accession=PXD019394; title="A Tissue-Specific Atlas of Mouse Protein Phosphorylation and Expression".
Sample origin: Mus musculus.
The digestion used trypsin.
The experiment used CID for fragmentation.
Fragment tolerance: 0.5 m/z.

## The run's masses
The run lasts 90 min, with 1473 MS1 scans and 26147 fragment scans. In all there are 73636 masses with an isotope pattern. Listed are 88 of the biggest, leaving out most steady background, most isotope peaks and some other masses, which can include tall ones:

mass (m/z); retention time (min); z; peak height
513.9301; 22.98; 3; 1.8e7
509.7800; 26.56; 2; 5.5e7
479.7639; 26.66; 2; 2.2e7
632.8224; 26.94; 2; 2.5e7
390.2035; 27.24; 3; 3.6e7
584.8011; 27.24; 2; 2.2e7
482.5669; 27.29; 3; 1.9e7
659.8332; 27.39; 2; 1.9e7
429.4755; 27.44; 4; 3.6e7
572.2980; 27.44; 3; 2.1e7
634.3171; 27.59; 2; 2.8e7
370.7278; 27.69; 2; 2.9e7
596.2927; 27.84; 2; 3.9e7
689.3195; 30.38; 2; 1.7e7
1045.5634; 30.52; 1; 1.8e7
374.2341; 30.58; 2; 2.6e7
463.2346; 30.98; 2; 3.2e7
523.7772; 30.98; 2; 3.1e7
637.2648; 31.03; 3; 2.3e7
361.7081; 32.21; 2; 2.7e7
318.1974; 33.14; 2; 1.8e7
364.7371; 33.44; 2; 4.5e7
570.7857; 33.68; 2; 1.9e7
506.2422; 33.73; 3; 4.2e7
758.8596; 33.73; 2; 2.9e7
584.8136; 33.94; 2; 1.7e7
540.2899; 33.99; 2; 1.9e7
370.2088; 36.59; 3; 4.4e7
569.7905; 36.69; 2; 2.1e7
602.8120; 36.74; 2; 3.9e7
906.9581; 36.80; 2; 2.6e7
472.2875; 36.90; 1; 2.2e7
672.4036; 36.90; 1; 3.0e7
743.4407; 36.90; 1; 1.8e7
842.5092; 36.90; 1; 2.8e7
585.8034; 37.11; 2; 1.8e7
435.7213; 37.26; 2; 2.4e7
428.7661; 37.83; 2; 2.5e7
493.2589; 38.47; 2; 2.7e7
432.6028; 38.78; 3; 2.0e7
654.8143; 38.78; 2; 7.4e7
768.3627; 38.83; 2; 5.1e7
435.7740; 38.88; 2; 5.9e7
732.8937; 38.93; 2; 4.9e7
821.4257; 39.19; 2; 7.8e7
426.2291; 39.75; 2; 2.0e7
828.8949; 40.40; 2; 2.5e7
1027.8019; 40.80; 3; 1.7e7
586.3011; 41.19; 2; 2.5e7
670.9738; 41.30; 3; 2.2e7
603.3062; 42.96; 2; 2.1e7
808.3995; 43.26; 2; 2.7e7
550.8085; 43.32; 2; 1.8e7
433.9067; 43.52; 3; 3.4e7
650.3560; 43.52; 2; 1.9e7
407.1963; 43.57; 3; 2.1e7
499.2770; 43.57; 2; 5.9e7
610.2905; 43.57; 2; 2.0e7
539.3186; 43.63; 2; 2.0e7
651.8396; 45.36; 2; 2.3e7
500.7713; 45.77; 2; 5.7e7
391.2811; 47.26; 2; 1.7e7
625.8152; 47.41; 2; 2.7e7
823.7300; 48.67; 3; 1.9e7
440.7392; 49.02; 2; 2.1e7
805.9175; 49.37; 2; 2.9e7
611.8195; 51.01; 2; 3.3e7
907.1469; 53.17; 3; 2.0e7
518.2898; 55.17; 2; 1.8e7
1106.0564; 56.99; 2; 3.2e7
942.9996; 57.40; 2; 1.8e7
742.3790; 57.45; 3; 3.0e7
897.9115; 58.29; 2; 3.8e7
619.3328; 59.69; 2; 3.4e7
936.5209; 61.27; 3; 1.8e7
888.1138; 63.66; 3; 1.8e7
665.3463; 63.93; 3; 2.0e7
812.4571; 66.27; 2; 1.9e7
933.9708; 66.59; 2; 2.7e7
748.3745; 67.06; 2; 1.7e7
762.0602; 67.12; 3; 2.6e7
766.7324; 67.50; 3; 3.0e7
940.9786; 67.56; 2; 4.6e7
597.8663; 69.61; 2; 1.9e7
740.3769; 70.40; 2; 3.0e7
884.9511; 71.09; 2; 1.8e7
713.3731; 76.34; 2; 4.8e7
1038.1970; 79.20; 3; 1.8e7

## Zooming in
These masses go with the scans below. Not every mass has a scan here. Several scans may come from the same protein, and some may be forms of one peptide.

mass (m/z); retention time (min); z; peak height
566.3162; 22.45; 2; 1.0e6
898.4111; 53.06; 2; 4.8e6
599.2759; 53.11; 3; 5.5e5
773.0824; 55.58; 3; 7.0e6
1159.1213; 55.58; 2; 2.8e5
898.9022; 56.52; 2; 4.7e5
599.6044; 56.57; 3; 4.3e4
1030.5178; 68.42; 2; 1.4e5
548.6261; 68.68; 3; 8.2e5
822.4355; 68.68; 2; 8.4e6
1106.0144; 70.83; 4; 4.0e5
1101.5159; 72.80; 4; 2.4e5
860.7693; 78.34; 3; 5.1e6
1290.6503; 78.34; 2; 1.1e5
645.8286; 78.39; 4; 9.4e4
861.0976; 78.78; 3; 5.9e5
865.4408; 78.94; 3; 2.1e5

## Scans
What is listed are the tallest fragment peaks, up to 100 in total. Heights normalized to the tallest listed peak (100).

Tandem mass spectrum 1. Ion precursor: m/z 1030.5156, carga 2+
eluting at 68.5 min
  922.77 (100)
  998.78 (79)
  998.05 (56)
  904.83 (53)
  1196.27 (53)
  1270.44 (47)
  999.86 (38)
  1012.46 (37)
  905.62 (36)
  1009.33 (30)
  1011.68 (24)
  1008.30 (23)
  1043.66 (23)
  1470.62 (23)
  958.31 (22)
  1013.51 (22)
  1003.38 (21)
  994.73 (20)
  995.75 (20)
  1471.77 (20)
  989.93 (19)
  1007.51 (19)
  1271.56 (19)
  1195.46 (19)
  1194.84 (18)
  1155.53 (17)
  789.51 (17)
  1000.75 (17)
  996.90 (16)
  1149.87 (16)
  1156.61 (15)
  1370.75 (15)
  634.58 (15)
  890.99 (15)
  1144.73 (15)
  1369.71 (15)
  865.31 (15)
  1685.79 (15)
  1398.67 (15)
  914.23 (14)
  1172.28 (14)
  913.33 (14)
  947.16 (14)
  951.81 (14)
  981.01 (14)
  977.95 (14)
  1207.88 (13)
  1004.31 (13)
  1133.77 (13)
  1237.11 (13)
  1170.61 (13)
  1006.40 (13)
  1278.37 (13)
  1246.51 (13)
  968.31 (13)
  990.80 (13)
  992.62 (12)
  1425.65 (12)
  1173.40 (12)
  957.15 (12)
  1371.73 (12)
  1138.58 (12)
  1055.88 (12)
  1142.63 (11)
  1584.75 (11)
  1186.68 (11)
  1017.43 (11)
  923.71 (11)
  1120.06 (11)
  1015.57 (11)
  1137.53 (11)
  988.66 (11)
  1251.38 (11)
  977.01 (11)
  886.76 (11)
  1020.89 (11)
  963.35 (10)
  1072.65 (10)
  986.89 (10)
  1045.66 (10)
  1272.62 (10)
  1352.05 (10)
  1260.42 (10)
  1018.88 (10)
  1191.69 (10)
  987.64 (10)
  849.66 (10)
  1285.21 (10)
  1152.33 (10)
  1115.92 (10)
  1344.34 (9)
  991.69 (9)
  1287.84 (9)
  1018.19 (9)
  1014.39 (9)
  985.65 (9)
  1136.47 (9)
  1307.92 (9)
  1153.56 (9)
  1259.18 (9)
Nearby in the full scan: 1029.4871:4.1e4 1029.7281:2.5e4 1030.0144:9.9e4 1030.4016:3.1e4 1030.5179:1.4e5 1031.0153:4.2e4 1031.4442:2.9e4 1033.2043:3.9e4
Annotation: {"y9": 1155.53, "y10": 1270.44, "y11": 1369.71, "y12": 1470.62, "y15 2+": 922.77, "b7": 789.51, "b12": 1425.65, "b14": 1685.79, "p-H2O 2+": 1020.89, "y9 iso1": 1156.61, "y10 iso1": 1271.56, "y11 iso1": 1370.75, "y12 iso1": 1471.77}
Sequences that fit:
#1 SKPYLTVDQMM[Oxidation]DFINLK as its M+1 isotope 60%
#2 SKPYLTVDQM[Oxidation]MDFINLK as its M+1 isotope 40%
These differ only in where the modification sits.

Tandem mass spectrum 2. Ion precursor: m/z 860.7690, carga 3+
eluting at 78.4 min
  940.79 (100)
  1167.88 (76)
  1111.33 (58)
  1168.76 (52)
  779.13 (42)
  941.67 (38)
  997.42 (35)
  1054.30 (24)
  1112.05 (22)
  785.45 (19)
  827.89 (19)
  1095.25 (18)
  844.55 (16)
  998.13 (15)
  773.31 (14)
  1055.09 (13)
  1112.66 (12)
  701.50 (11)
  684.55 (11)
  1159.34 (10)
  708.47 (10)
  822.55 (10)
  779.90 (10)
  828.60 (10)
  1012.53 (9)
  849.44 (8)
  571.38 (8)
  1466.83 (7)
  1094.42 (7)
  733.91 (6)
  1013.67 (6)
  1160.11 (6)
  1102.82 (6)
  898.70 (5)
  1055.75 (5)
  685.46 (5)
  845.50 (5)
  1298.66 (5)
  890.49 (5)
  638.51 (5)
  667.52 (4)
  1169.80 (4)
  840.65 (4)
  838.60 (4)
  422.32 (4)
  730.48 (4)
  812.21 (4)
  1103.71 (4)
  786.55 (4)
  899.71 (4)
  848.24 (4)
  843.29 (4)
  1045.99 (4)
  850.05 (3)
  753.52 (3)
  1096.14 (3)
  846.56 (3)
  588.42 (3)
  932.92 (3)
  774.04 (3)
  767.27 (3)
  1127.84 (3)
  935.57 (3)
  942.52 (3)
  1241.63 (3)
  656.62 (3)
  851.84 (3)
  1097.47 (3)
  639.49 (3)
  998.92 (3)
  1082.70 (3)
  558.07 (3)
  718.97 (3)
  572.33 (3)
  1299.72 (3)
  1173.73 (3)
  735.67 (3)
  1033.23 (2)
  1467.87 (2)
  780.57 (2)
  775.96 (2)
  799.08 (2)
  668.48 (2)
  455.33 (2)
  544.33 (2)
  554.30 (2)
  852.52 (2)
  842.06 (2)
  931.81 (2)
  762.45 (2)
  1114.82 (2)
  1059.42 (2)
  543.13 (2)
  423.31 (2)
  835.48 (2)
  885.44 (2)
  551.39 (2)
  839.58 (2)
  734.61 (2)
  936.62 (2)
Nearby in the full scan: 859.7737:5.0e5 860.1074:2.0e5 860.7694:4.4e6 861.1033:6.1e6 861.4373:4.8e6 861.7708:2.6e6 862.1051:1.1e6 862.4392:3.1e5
Annotation: {"y4": 422.32, "y5": 551.39, "y7": 785.45, "y9": 1012.53, "y13": 1466.83, "y13 2+": 733.91, "y16 2+": 940.79, "y17 2+": 997.42, "y18 2+": 1054.30, "y19 2+": 1111.33, "y20 2+": 1167.88, "y20 3+": 779.13, "y21 3+": 827.89, "b5": 588.42, "b6": 701.50, "b6-NH3": 684.55, "b7-NH3": 844.55, "y7 iso1": 786.55, "b7-NH3 iso1": 845.50, "y9 iso1": 1013.67, "y13 iso1": 1467.87}
Sequences that fit:
#1 VFLNNLC[Carbamidomethyl]PRPEIDNIFSEFGAK 99%

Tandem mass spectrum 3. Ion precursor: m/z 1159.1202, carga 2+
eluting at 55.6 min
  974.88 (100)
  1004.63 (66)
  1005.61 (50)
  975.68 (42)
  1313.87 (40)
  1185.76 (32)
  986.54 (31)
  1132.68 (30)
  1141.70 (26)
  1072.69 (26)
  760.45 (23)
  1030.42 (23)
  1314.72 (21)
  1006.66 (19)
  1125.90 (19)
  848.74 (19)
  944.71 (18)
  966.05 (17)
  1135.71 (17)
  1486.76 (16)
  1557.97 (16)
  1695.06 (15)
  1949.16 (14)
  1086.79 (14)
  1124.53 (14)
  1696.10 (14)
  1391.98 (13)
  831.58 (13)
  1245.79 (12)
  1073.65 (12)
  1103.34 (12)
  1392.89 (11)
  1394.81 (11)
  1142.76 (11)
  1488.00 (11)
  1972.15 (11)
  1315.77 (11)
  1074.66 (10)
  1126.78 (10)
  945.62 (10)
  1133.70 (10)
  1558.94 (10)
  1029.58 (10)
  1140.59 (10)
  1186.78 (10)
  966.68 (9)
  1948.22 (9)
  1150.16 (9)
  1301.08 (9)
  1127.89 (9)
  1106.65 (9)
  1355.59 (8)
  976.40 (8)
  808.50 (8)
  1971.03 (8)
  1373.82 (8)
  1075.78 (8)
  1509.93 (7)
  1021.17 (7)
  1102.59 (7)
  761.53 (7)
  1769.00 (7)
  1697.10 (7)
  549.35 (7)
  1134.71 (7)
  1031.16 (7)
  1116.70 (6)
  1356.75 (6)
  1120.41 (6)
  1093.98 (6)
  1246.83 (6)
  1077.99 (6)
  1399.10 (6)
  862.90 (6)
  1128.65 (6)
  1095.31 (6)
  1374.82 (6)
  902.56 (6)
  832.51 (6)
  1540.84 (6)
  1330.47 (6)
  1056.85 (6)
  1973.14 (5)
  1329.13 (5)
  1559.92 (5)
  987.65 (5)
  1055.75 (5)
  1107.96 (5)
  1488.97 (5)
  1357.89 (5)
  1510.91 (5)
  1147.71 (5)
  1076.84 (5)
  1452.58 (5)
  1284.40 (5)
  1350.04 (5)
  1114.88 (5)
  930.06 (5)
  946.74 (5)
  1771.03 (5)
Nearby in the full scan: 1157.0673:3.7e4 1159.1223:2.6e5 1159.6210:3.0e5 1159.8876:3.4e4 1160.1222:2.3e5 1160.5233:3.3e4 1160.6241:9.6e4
Annotation: {"y5": 549.35, "y7": 808.50, "y9": 1004.63, "y10": 1132.68, "y11": 1245.79, "y12": 1373.82, "y14": 1557.97, "y15": 1695.06, "y18": 1948.22, "y18 2+": 974.88, "b8": 760.45, "b9": 831.58, "b10": 944.71, "b11": 1072.69, "b12": 1185.76, "b13": 1313.87, "b15": 1509.93, "b17": 1769.00, "b19": 1971.03, "b11-NH3": 1055.75, "p-H2O 2+": 1150.16, "b8 iso1": 761.53, "b9 iso1": 832.51, "b10 iso1": 945.62, "y9 iso1": 1005.61, "b11 iso1": 1073.65, "y10 iso1": 1133.70, "b12 iso1": 1186.78, "y11 iso1": 1246.83, "b13 iso1": 1314.72, "y12 iso1": 1374.82, "b15 iso1": 1510.91, "y14 iso1": 1558.94, "y15 iso1": 1696.10, "b19 iso1": 1972.15}
Sequences that fit:
#1 [Acetyl]-AGAQPGVHALQLKPVC[Carbamidomethyl]VSDSLK 99%

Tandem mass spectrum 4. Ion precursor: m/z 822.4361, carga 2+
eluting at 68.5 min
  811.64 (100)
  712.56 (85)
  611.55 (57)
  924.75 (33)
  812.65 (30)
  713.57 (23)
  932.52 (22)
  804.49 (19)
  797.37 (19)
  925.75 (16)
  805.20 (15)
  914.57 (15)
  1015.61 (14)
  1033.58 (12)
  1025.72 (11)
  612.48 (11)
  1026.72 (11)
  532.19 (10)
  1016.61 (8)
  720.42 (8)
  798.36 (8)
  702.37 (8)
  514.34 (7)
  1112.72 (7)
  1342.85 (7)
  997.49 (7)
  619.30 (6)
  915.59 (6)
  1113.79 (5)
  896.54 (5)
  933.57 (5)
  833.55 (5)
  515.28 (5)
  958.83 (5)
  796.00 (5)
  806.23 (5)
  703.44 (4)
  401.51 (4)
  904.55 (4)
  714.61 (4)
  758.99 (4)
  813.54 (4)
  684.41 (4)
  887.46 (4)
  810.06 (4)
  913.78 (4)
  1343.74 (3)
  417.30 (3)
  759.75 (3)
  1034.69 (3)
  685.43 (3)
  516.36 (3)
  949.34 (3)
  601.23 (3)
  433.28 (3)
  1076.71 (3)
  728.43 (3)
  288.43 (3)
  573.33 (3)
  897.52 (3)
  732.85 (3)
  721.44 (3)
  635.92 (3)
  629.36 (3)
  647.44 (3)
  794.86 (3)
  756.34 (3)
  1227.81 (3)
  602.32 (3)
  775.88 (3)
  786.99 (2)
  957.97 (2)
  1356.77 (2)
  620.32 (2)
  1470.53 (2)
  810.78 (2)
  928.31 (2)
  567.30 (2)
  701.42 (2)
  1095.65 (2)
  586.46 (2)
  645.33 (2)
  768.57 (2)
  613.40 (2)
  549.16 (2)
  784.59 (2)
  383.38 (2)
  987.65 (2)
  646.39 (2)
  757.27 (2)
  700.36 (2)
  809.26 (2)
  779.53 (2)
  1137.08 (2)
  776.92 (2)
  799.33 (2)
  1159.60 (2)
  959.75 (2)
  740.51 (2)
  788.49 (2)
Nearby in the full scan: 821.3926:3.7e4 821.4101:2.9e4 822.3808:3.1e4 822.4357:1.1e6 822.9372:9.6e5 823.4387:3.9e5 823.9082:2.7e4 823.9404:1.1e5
Annotation: {"y2": 288.43, "y3": 401.51, "y5": 611.55, "y6": 712.56, "y7": 811.64, "y8": 924.75, "y9": 1025.72, "y11": 1227.81, "y12": 1342.85, "b3": 417.30, "b4": 532.19, "b5": 619.30, "b6": 720.42, "b7": 833.55, "b8": 932.52, "b9": 1033.58, "b12": 1356.77, "y3-H2O": 383.38, "b5-H2O": 601.23, "b6-H2O": 702.37, "b8-H2O": 914.57, "b9-H2O": 1015.61, "y5 iso1": 612.48, "b5 iso1": 620.32, "b6-H2O iso1": 703.44, "y6 iso1": 713.57, "b6 iso1": 721.44, "y7 iso1": 812.65, "b8-H2O iso1": 915.59, "y8 iso1": 925.75, "b8 iso1": 933.57, "b9-H2O iso1": 1016.61, "b9 iso1": 1034.69, "y12 iso1": 1343.74}
Sequences that fit:
#1 WDDDSTIVTPIILR 99%

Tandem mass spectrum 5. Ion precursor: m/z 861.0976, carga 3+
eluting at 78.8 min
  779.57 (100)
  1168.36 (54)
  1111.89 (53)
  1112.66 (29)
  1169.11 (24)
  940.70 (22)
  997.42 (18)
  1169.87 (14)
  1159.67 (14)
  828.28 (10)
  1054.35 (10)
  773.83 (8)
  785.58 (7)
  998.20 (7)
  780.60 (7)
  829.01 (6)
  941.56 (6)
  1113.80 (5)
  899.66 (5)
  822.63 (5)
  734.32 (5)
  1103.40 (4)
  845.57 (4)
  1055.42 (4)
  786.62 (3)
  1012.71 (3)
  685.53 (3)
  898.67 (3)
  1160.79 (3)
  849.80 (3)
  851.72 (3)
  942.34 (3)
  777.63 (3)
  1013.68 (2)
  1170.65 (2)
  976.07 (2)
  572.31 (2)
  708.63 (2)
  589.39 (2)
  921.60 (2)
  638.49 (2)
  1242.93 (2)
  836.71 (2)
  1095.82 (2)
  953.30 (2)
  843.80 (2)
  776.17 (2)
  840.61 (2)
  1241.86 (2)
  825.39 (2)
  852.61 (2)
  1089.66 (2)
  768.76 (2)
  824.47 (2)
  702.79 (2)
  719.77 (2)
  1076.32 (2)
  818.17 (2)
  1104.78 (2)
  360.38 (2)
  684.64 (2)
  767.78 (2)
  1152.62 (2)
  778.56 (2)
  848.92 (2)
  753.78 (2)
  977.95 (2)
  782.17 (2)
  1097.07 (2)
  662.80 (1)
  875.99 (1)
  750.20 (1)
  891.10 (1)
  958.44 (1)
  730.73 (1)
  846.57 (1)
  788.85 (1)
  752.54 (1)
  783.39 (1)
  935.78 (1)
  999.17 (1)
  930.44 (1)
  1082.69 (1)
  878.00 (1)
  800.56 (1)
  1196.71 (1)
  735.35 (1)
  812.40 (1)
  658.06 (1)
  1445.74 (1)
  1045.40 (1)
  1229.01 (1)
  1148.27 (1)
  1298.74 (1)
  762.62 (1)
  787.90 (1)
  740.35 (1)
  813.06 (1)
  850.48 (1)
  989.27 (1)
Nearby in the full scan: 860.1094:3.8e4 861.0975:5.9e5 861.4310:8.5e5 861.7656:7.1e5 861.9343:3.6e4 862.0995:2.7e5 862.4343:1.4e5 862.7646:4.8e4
Annotation: {"y6": 638.49, "y13 2+": 734.32, "y17 2+": 997.42, "y18 2+": 1054.35, "y19 2+": 1111.89, "y20 2+": 1168.36, "y21 3+": 828.28, "y16 2+ or b8-H2O": 940.70}
Sequences that fit:
#1 VFLNNLC[Carbamidomethyl]PRPEIDN[Deamidated]IFSEFGAK 40%
#2 VFLNN[Deamidated]LC[Carbamidomethyl]PRPEIDNIFSEFGAK 35%
#3 VFLN[Deamidated]NLC[Carbamidomethyl]PRPEIDNIFSEFGAK 15%
These differ only in where the modification sits.

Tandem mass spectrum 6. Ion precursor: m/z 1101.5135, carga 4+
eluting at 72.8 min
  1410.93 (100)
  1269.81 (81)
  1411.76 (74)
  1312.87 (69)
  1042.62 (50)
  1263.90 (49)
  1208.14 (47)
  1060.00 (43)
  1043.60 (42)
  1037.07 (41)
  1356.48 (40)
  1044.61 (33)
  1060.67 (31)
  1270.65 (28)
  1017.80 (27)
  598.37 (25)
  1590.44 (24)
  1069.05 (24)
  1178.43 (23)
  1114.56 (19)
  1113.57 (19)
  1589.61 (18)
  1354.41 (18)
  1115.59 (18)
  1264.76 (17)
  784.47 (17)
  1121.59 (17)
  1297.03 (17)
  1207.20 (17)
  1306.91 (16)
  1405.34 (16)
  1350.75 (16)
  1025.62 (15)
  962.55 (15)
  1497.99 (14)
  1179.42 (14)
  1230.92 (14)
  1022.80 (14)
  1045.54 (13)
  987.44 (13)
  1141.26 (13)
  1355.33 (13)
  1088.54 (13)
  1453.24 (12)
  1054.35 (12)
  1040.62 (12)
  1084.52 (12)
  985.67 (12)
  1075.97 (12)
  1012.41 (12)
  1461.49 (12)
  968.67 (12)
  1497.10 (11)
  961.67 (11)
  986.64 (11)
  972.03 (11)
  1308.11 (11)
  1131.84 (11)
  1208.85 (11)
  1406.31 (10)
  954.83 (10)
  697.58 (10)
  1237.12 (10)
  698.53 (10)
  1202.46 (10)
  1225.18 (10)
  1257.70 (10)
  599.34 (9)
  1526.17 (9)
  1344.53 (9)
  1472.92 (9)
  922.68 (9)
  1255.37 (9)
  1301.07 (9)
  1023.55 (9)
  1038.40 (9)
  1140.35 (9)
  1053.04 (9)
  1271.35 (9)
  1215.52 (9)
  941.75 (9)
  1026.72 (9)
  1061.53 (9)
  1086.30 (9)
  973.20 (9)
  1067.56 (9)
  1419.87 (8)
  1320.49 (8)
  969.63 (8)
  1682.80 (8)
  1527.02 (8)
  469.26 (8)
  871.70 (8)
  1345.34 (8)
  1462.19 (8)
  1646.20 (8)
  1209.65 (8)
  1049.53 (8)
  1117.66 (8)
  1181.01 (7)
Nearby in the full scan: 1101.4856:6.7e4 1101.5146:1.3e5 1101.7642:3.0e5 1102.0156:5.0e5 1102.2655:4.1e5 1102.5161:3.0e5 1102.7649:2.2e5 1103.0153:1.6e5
Annotation: {"y3": 469.26, "y4": 598.37, "y6": 784.47, "y8": 985.67, "y9": 1042.62, "y10": 1113.57, "y13": 1411.76, "y19 2+": 1038.40, "y26 2+": 1462.19, "b18 2+": 1053.04, "b23 2+": 1354.41, "b24 2+": 1410.93, "b25 2+": 1461.49, "b26 2+": 1497.10, "b28 2+": 1589.61, "b28 3+": 1060.00, "b29 2+": 1646.20, "b22-H2O 2+": 1263.90, "y4 iso1": 599.34, "y9 iso1": 1043.60}
Sequences that fit:
#1 LDLNEDMSQPLSHYFINSSHNTYLTAGQLAGNSSVEMYR 90%

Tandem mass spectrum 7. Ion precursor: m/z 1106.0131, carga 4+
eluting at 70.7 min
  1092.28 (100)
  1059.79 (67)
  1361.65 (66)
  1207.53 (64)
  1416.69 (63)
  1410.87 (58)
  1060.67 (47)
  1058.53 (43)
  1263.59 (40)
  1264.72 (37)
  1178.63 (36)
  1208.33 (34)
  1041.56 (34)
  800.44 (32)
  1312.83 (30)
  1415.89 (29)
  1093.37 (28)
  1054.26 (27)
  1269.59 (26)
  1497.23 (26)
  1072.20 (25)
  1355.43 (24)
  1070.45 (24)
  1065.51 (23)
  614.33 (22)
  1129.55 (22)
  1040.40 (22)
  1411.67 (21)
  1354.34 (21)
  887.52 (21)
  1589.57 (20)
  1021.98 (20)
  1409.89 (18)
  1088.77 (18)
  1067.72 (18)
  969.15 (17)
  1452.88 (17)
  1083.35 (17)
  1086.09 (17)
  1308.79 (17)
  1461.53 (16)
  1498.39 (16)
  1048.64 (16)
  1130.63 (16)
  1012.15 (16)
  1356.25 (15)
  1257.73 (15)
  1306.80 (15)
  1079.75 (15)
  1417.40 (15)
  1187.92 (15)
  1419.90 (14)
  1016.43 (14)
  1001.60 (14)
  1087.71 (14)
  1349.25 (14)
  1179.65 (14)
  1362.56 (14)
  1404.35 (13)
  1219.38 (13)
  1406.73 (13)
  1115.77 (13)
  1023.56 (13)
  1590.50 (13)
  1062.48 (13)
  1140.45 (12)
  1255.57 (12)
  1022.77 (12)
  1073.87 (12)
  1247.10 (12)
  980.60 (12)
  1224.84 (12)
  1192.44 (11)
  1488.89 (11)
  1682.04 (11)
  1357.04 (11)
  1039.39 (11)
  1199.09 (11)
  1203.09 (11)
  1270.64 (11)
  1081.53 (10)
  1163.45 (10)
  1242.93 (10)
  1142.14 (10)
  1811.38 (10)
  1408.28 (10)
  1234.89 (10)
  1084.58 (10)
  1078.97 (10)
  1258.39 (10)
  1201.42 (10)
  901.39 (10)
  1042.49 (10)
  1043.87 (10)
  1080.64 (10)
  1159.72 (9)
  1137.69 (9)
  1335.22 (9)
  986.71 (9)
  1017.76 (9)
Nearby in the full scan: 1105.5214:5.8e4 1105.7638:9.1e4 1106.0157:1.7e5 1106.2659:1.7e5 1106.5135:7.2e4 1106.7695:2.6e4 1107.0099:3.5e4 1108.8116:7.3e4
Annotation: {"y4": 614.33, "y6": 800.44, "y7": 887.52, "y8": 1001.60, "y9": 1058.53, "y10": 1129.55, "b11": 1257.73, "b26 2+": 1497.23, "b30 2+": 1682.04, "b32 3+": 1178.63, "b36 3+": 1312.83, "b37 3+": 1361.65, "b8-H2O": 901.39, "y10 iso1": 1130.63}
Sequences that fit:
#1 LDLN[Deamidated]EDMSQPLSHYFINSSHNTYLTAGQLAGNSSVEM[Oxidation]YR as its M+1 isotope 50%
#2 LDLNEDMSQ[Deamidated]PLSHYFINSSHNTYLTAGQLAGNSSVEM[Oxidation]YR as its M+1 isotope 15%
#3 LDLNEDMSQPLSHYFIN[Deamidated]SSHNTYLTAGQLAGNSSVEM[Oxidation]YR as its M+1 isotope 10%
#4 LDLNEDMSQPLSHYFINSSHNTYLTAGQLAGNSSVEM[Oxidation]YR as its M+2 isotope 5%
#5 something unlisted 20%
Either deamidation, or the instrument picked a heavier isotope.

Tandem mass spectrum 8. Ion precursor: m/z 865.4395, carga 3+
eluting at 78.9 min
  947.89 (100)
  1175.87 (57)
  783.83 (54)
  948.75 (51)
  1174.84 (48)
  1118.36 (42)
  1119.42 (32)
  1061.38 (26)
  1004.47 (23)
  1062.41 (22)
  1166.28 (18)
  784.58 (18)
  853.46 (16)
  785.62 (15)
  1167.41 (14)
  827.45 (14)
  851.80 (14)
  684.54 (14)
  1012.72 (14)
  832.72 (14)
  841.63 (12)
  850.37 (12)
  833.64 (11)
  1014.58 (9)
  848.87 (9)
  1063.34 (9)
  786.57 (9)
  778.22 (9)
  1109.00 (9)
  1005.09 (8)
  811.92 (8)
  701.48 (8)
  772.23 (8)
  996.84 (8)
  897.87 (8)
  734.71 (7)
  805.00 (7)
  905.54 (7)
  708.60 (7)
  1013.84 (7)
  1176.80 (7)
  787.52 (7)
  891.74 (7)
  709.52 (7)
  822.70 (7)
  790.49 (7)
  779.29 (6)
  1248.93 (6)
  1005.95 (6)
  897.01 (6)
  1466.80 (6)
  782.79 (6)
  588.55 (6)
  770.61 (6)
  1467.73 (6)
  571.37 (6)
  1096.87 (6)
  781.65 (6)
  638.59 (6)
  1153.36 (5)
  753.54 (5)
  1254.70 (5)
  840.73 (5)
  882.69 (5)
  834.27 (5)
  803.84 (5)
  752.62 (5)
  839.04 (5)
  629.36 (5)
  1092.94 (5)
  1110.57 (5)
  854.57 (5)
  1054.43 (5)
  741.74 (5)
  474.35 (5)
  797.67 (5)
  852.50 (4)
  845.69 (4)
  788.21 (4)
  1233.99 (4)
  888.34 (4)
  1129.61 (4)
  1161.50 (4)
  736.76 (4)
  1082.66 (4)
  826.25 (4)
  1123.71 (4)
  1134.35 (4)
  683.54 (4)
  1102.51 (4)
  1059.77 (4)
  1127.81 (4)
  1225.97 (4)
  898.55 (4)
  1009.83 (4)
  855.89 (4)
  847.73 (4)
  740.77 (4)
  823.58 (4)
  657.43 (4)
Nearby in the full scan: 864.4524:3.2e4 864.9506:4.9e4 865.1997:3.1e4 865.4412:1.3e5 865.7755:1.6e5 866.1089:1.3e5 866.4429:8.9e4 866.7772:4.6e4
Against scan 2, the neutral mass is about 14.01 Da heavier. The peaks in common include that scan's b6, y9 and y13. Moved by the same mass, divided by the ion's charge: that scan's y16 2+ to 947.89, y17 2+ to 1004.47, y18 2+ to 1061.38, y19 2+ to 1118.36, y20 2+ to 1174.84.
Annotation: {"y8": 898.55, "y9": 1012.72, "y13": 1466.80, "y14 2+": 811.92, "y16 2+": 947.89, "y17 2+": 1004.47, "y18 2+": 1061.38, "y19 2+": 1118.36, "y20 2+": 1174.84, "y20 3+": 783.83, "y21 3+": 832.72, "b4": 474.35, "b6": 701.48, "b14 2+": 848.87, "y19-H2O 2+": 1109.00, "y9 iso1": 1013.84}
Sequences that fit:
#1 VFLNNLC[Propionamide]PRPEIDNIFSEFGAK 65%
#2 something unlisted 35%

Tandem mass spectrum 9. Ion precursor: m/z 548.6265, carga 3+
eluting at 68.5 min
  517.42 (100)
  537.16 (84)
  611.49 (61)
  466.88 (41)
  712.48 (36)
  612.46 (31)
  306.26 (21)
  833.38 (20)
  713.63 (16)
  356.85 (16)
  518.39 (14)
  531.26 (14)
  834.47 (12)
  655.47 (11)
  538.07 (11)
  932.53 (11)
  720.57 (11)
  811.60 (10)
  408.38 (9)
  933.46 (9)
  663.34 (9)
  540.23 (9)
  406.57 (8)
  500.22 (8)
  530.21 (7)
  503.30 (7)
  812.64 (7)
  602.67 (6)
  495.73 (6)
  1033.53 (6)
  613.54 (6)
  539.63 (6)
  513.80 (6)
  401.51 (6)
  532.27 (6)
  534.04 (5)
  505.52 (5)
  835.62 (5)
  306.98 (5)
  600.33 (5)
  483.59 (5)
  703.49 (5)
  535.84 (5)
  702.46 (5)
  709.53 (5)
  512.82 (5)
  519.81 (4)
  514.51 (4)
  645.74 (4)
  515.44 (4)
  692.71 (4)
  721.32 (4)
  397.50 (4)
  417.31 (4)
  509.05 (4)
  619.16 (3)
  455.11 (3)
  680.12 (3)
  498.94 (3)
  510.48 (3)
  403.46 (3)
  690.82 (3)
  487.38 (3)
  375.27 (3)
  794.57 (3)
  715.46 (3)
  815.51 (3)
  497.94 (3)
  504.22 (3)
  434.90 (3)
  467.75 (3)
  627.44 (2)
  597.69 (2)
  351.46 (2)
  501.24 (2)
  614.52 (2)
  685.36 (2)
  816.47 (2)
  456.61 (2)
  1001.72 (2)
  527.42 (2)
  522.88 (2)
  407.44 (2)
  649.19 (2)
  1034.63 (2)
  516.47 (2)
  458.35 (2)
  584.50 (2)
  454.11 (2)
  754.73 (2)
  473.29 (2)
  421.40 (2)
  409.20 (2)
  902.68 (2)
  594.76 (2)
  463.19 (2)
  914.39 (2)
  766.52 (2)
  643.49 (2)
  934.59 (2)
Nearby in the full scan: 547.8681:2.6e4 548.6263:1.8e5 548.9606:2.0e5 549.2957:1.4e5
The same neutral mass as scan 4, at another charge and at about the same time. Shared peaks include that scan's b5, b7, b8, b9, y5, y6 and y7.
Annotation: {"y4": 514.51, "y5": 611.49, "y5 2+": 306.26, "y6": 712.48, "y6 2+": 356.85, "y7": 811.60, "y7 2+": 406.57, "b5": 619.16, "b7": 833.38, "b8": 932.53, "b8 2+": 466.88, "b9": 1033.53, "b9 2+": 517.42, "y13-H2O 2+": 720.57, "b7-H2O 2+": 408.38, "y5 iso1": 612.46, "y6 iso1": 713.63, "y7 iso1": 812.64, "b7 iso1": 834.47, "b9 iso1": 1034.63}
Sequences that fit:
#1 WDDDSTIVTPIILR 99%

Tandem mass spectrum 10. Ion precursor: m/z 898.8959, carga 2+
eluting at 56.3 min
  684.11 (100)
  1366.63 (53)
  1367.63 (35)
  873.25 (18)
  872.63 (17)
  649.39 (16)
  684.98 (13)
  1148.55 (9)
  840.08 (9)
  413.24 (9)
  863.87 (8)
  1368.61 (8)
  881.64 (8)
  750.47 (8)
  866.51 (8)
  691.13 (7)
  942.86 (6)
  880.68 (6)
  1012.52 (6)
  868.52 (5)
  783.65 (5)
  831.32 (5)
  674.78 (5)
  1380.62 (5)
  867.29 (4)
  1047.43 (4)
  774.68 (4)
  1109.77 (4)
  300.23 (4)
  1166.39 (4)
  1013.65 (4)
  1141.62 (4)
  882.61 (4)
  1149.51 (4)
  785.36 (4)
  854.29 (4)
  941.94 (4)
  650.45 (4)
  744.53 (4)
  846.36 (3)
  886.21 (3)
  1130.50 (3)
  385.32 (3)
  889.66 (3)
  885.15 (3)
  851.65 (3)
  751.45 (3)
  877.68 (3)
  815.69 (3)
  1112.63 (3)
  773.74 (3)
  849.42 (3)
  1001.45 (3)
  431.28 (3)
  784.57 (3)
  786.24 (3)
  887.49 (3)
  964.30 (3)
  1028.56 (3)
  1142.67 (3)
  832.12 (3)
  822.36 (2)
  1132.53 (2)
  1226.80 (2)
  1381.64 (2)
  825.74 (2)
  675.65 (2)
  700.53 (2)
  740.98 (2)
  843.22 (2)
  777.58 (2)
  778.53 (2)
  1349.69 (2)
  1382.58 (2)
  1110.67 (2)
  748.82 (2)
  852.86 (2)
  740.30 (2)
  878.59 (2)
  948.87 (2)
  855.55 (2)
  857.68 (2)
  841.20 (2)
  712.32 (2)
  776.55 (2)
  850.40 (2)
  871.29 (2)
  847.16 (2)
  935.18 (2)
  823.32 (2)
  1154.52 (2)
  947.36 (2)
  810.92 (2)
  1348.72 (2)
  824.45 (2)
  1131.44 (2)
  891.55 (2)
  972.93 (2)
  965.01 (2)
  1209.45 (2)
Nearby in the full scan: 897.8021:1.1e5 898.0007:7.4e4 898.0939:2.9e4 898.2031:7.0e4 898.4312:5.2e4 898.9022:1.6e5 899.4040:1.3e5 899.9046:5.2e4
Annotation: {"y5": 649.39, "y6": 750.47, "y8": 1012.52, "y9": 1141.62, "y11": 1366.63, "y11 2+": 684.11, "b4": 431.28, "b7": 785.36, "b9": 1047.43, "b10": 1148.55, "y11-NH3": 1349.69, "b3-H2O": 300.23, "b4-H2O": 413.24, "b10-H2O": 1130.50, "y5 iso1": 650.45, "y6 iso1": 751.45, "y8 iso1": 1013.65, "y9 iso1": 1142.67, "b10 iso1": 1149.51, "y11 iso1": 1367.63}
Sequences that fit:
#1 N[Deamidated]DSIPQEDFTPDVYR 98%

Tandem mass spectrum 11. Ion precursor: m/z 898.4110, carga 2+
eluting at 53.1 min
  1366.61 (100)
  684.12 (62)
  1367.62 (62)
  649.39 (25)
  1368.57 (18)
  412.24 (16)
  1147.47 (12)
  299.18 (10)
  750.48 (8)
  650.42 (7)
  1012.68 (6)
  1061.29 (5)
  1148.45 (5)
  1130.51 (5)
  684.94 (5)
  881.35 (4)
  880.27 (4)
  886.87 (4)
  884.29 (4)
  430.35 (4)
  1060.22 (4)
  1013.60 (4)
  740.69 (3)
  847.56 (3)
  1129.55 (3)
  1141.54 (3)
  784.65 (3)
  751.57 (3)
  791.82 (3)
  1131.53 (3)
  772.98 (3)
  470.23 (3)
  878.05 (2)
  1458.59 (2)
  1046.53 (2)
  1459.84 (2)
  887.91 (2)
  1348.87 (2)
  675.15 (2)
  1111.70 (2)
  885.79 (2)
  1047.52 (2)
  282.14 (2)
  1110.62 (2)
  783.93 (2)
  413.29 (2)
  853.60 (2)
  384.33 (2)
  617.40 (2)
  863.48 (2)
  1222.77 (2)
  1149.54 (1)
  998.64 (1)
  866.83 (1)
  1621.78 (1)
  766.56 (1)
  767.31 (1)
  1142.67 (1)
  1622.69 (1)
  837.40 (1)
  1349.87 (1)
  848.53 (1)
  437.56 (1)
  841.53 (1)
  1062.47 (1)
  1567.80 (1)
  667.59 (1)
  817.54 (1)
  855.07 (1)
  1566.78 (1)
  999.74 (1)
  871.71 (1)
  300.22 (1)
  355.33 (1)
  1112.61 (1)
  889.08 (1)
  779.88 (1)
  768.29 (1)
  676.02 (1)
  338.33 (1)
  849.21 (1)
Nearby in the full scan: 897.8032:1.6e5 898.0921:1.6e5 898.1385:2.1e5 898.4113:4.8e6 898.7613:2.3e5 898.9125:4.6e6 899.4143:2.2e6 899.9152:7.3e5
Compared with scan 10, this peptide measures about 0.97 Da lighter. Recurring here: scan 10's y5, y6, y8, y9, y11 and y11 2+.
Annotation: {"y5": 649.39, "y6": 750.48, "y8": 1012.68, "y9": 1141.54, "y11": 1366.61, "y11 2+": 684.12, "y12 2+": 740.69, "b4": 430.35, "b9": 1046.53, "b10": 1147.47, "b13": 1458.59, "b3-H2O": 299.18, "b4-H2O": 412.24, "b8-H2O": 881.35, "b10-H2O": 1129.55, "b10-NH3": 1130.51, "y5 iso1": 650.42, "y6 iso1": 751.57, "y8 iso1": 1013.60, "b9 iso1": 1047.52, "b10-NH3 iso1": 1131.53, "y9 iso1": 1142.67, "b10 iso1": 1148.45, "y11 iso1": 1367.62}
Sequences that fit:
#1 NDSIPQEDFTPDVYR 99%

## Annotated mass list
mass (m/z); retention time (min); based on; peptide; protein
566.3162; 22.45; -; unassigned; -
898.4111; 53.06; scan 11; NDSIPQEDFTPDVYR; Plcb1
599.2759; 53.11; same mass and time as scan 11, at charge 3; NDSIPQEDFTPDVYR; Plcb1
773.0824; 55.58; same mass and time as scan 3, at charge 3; [Acetyl]-AGAQPGVHALQLKPVC[Carbamidomethyl]VSDSLK; Plcb1
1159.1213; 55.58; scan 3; [Acetyl]-AGAQPGVHALQLKPVC[Carbamidomethyl]VSDSLK; Plcb1
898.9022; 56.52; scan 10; N[Deamidated]DSIPQEDFTPDVYR; Plcb1
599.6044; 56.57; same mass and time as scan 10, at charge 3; N[Deamidated]DSIPQEDFTPDVYR; Plcb1
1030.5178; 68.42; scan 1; SKPYLTVDQMM[Oxidation]DFINLK as its M+1 isotope (site uncertain); Plcb1
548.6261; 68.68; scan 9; WDDDSTIVTPIILR; Plcb1
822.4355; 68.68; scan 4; WDDDSTIVTPIILR; Plcb1
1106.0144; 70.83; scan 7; LDLN[Deamidated]EDMSQPLSHYFINSSHNTYLTAGQLAGNSSVEM[Oxidation]YR as its M+1 isotope (uncertain); Plcb1
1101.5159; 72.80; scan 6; LDLNEDMSQPLSHYFINSSHNTYLTAGQLAGNSSVEMYR; Plcb1
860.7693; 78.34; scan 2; VFLNNLC[Carbamidomethyl]PRPEIDNIFSEFGAK; Plcb1
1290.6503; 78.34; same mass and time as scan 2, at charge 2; VFLNNLC[Carbamidomethyl]PRPEIDNIFSEFGAK; Plcb1
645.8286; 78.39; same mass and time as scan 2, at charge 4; VFLNNLC[Carbamidomethyl]PRPEIDNIFSEFGAK; Plcb1
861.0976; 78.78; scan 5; VFLNNLC[Carbamidomethyl]PRPEIDN[Deamidated]IFSEFGAK (site uncertain); Plcb1
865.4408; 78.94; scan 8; VFLNNLC[Propionamide]PRPEIDNIFSEFGAK (uncertain); Plcb1, if the peptide is right

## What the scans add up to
- Scans 1, 2, 3, 4, 5, 6, 7, 9, 10 and 11: 6 peptides of 1-phosphatidylinositol 4,5-bisphosphate phosphodiesterase beta-1 (Plcb1, Q9Z1B3). These scans cover residues 2-23, 31-44, 199-252 and 312-350 of its 1216 residues. Scan 8 may belong here too.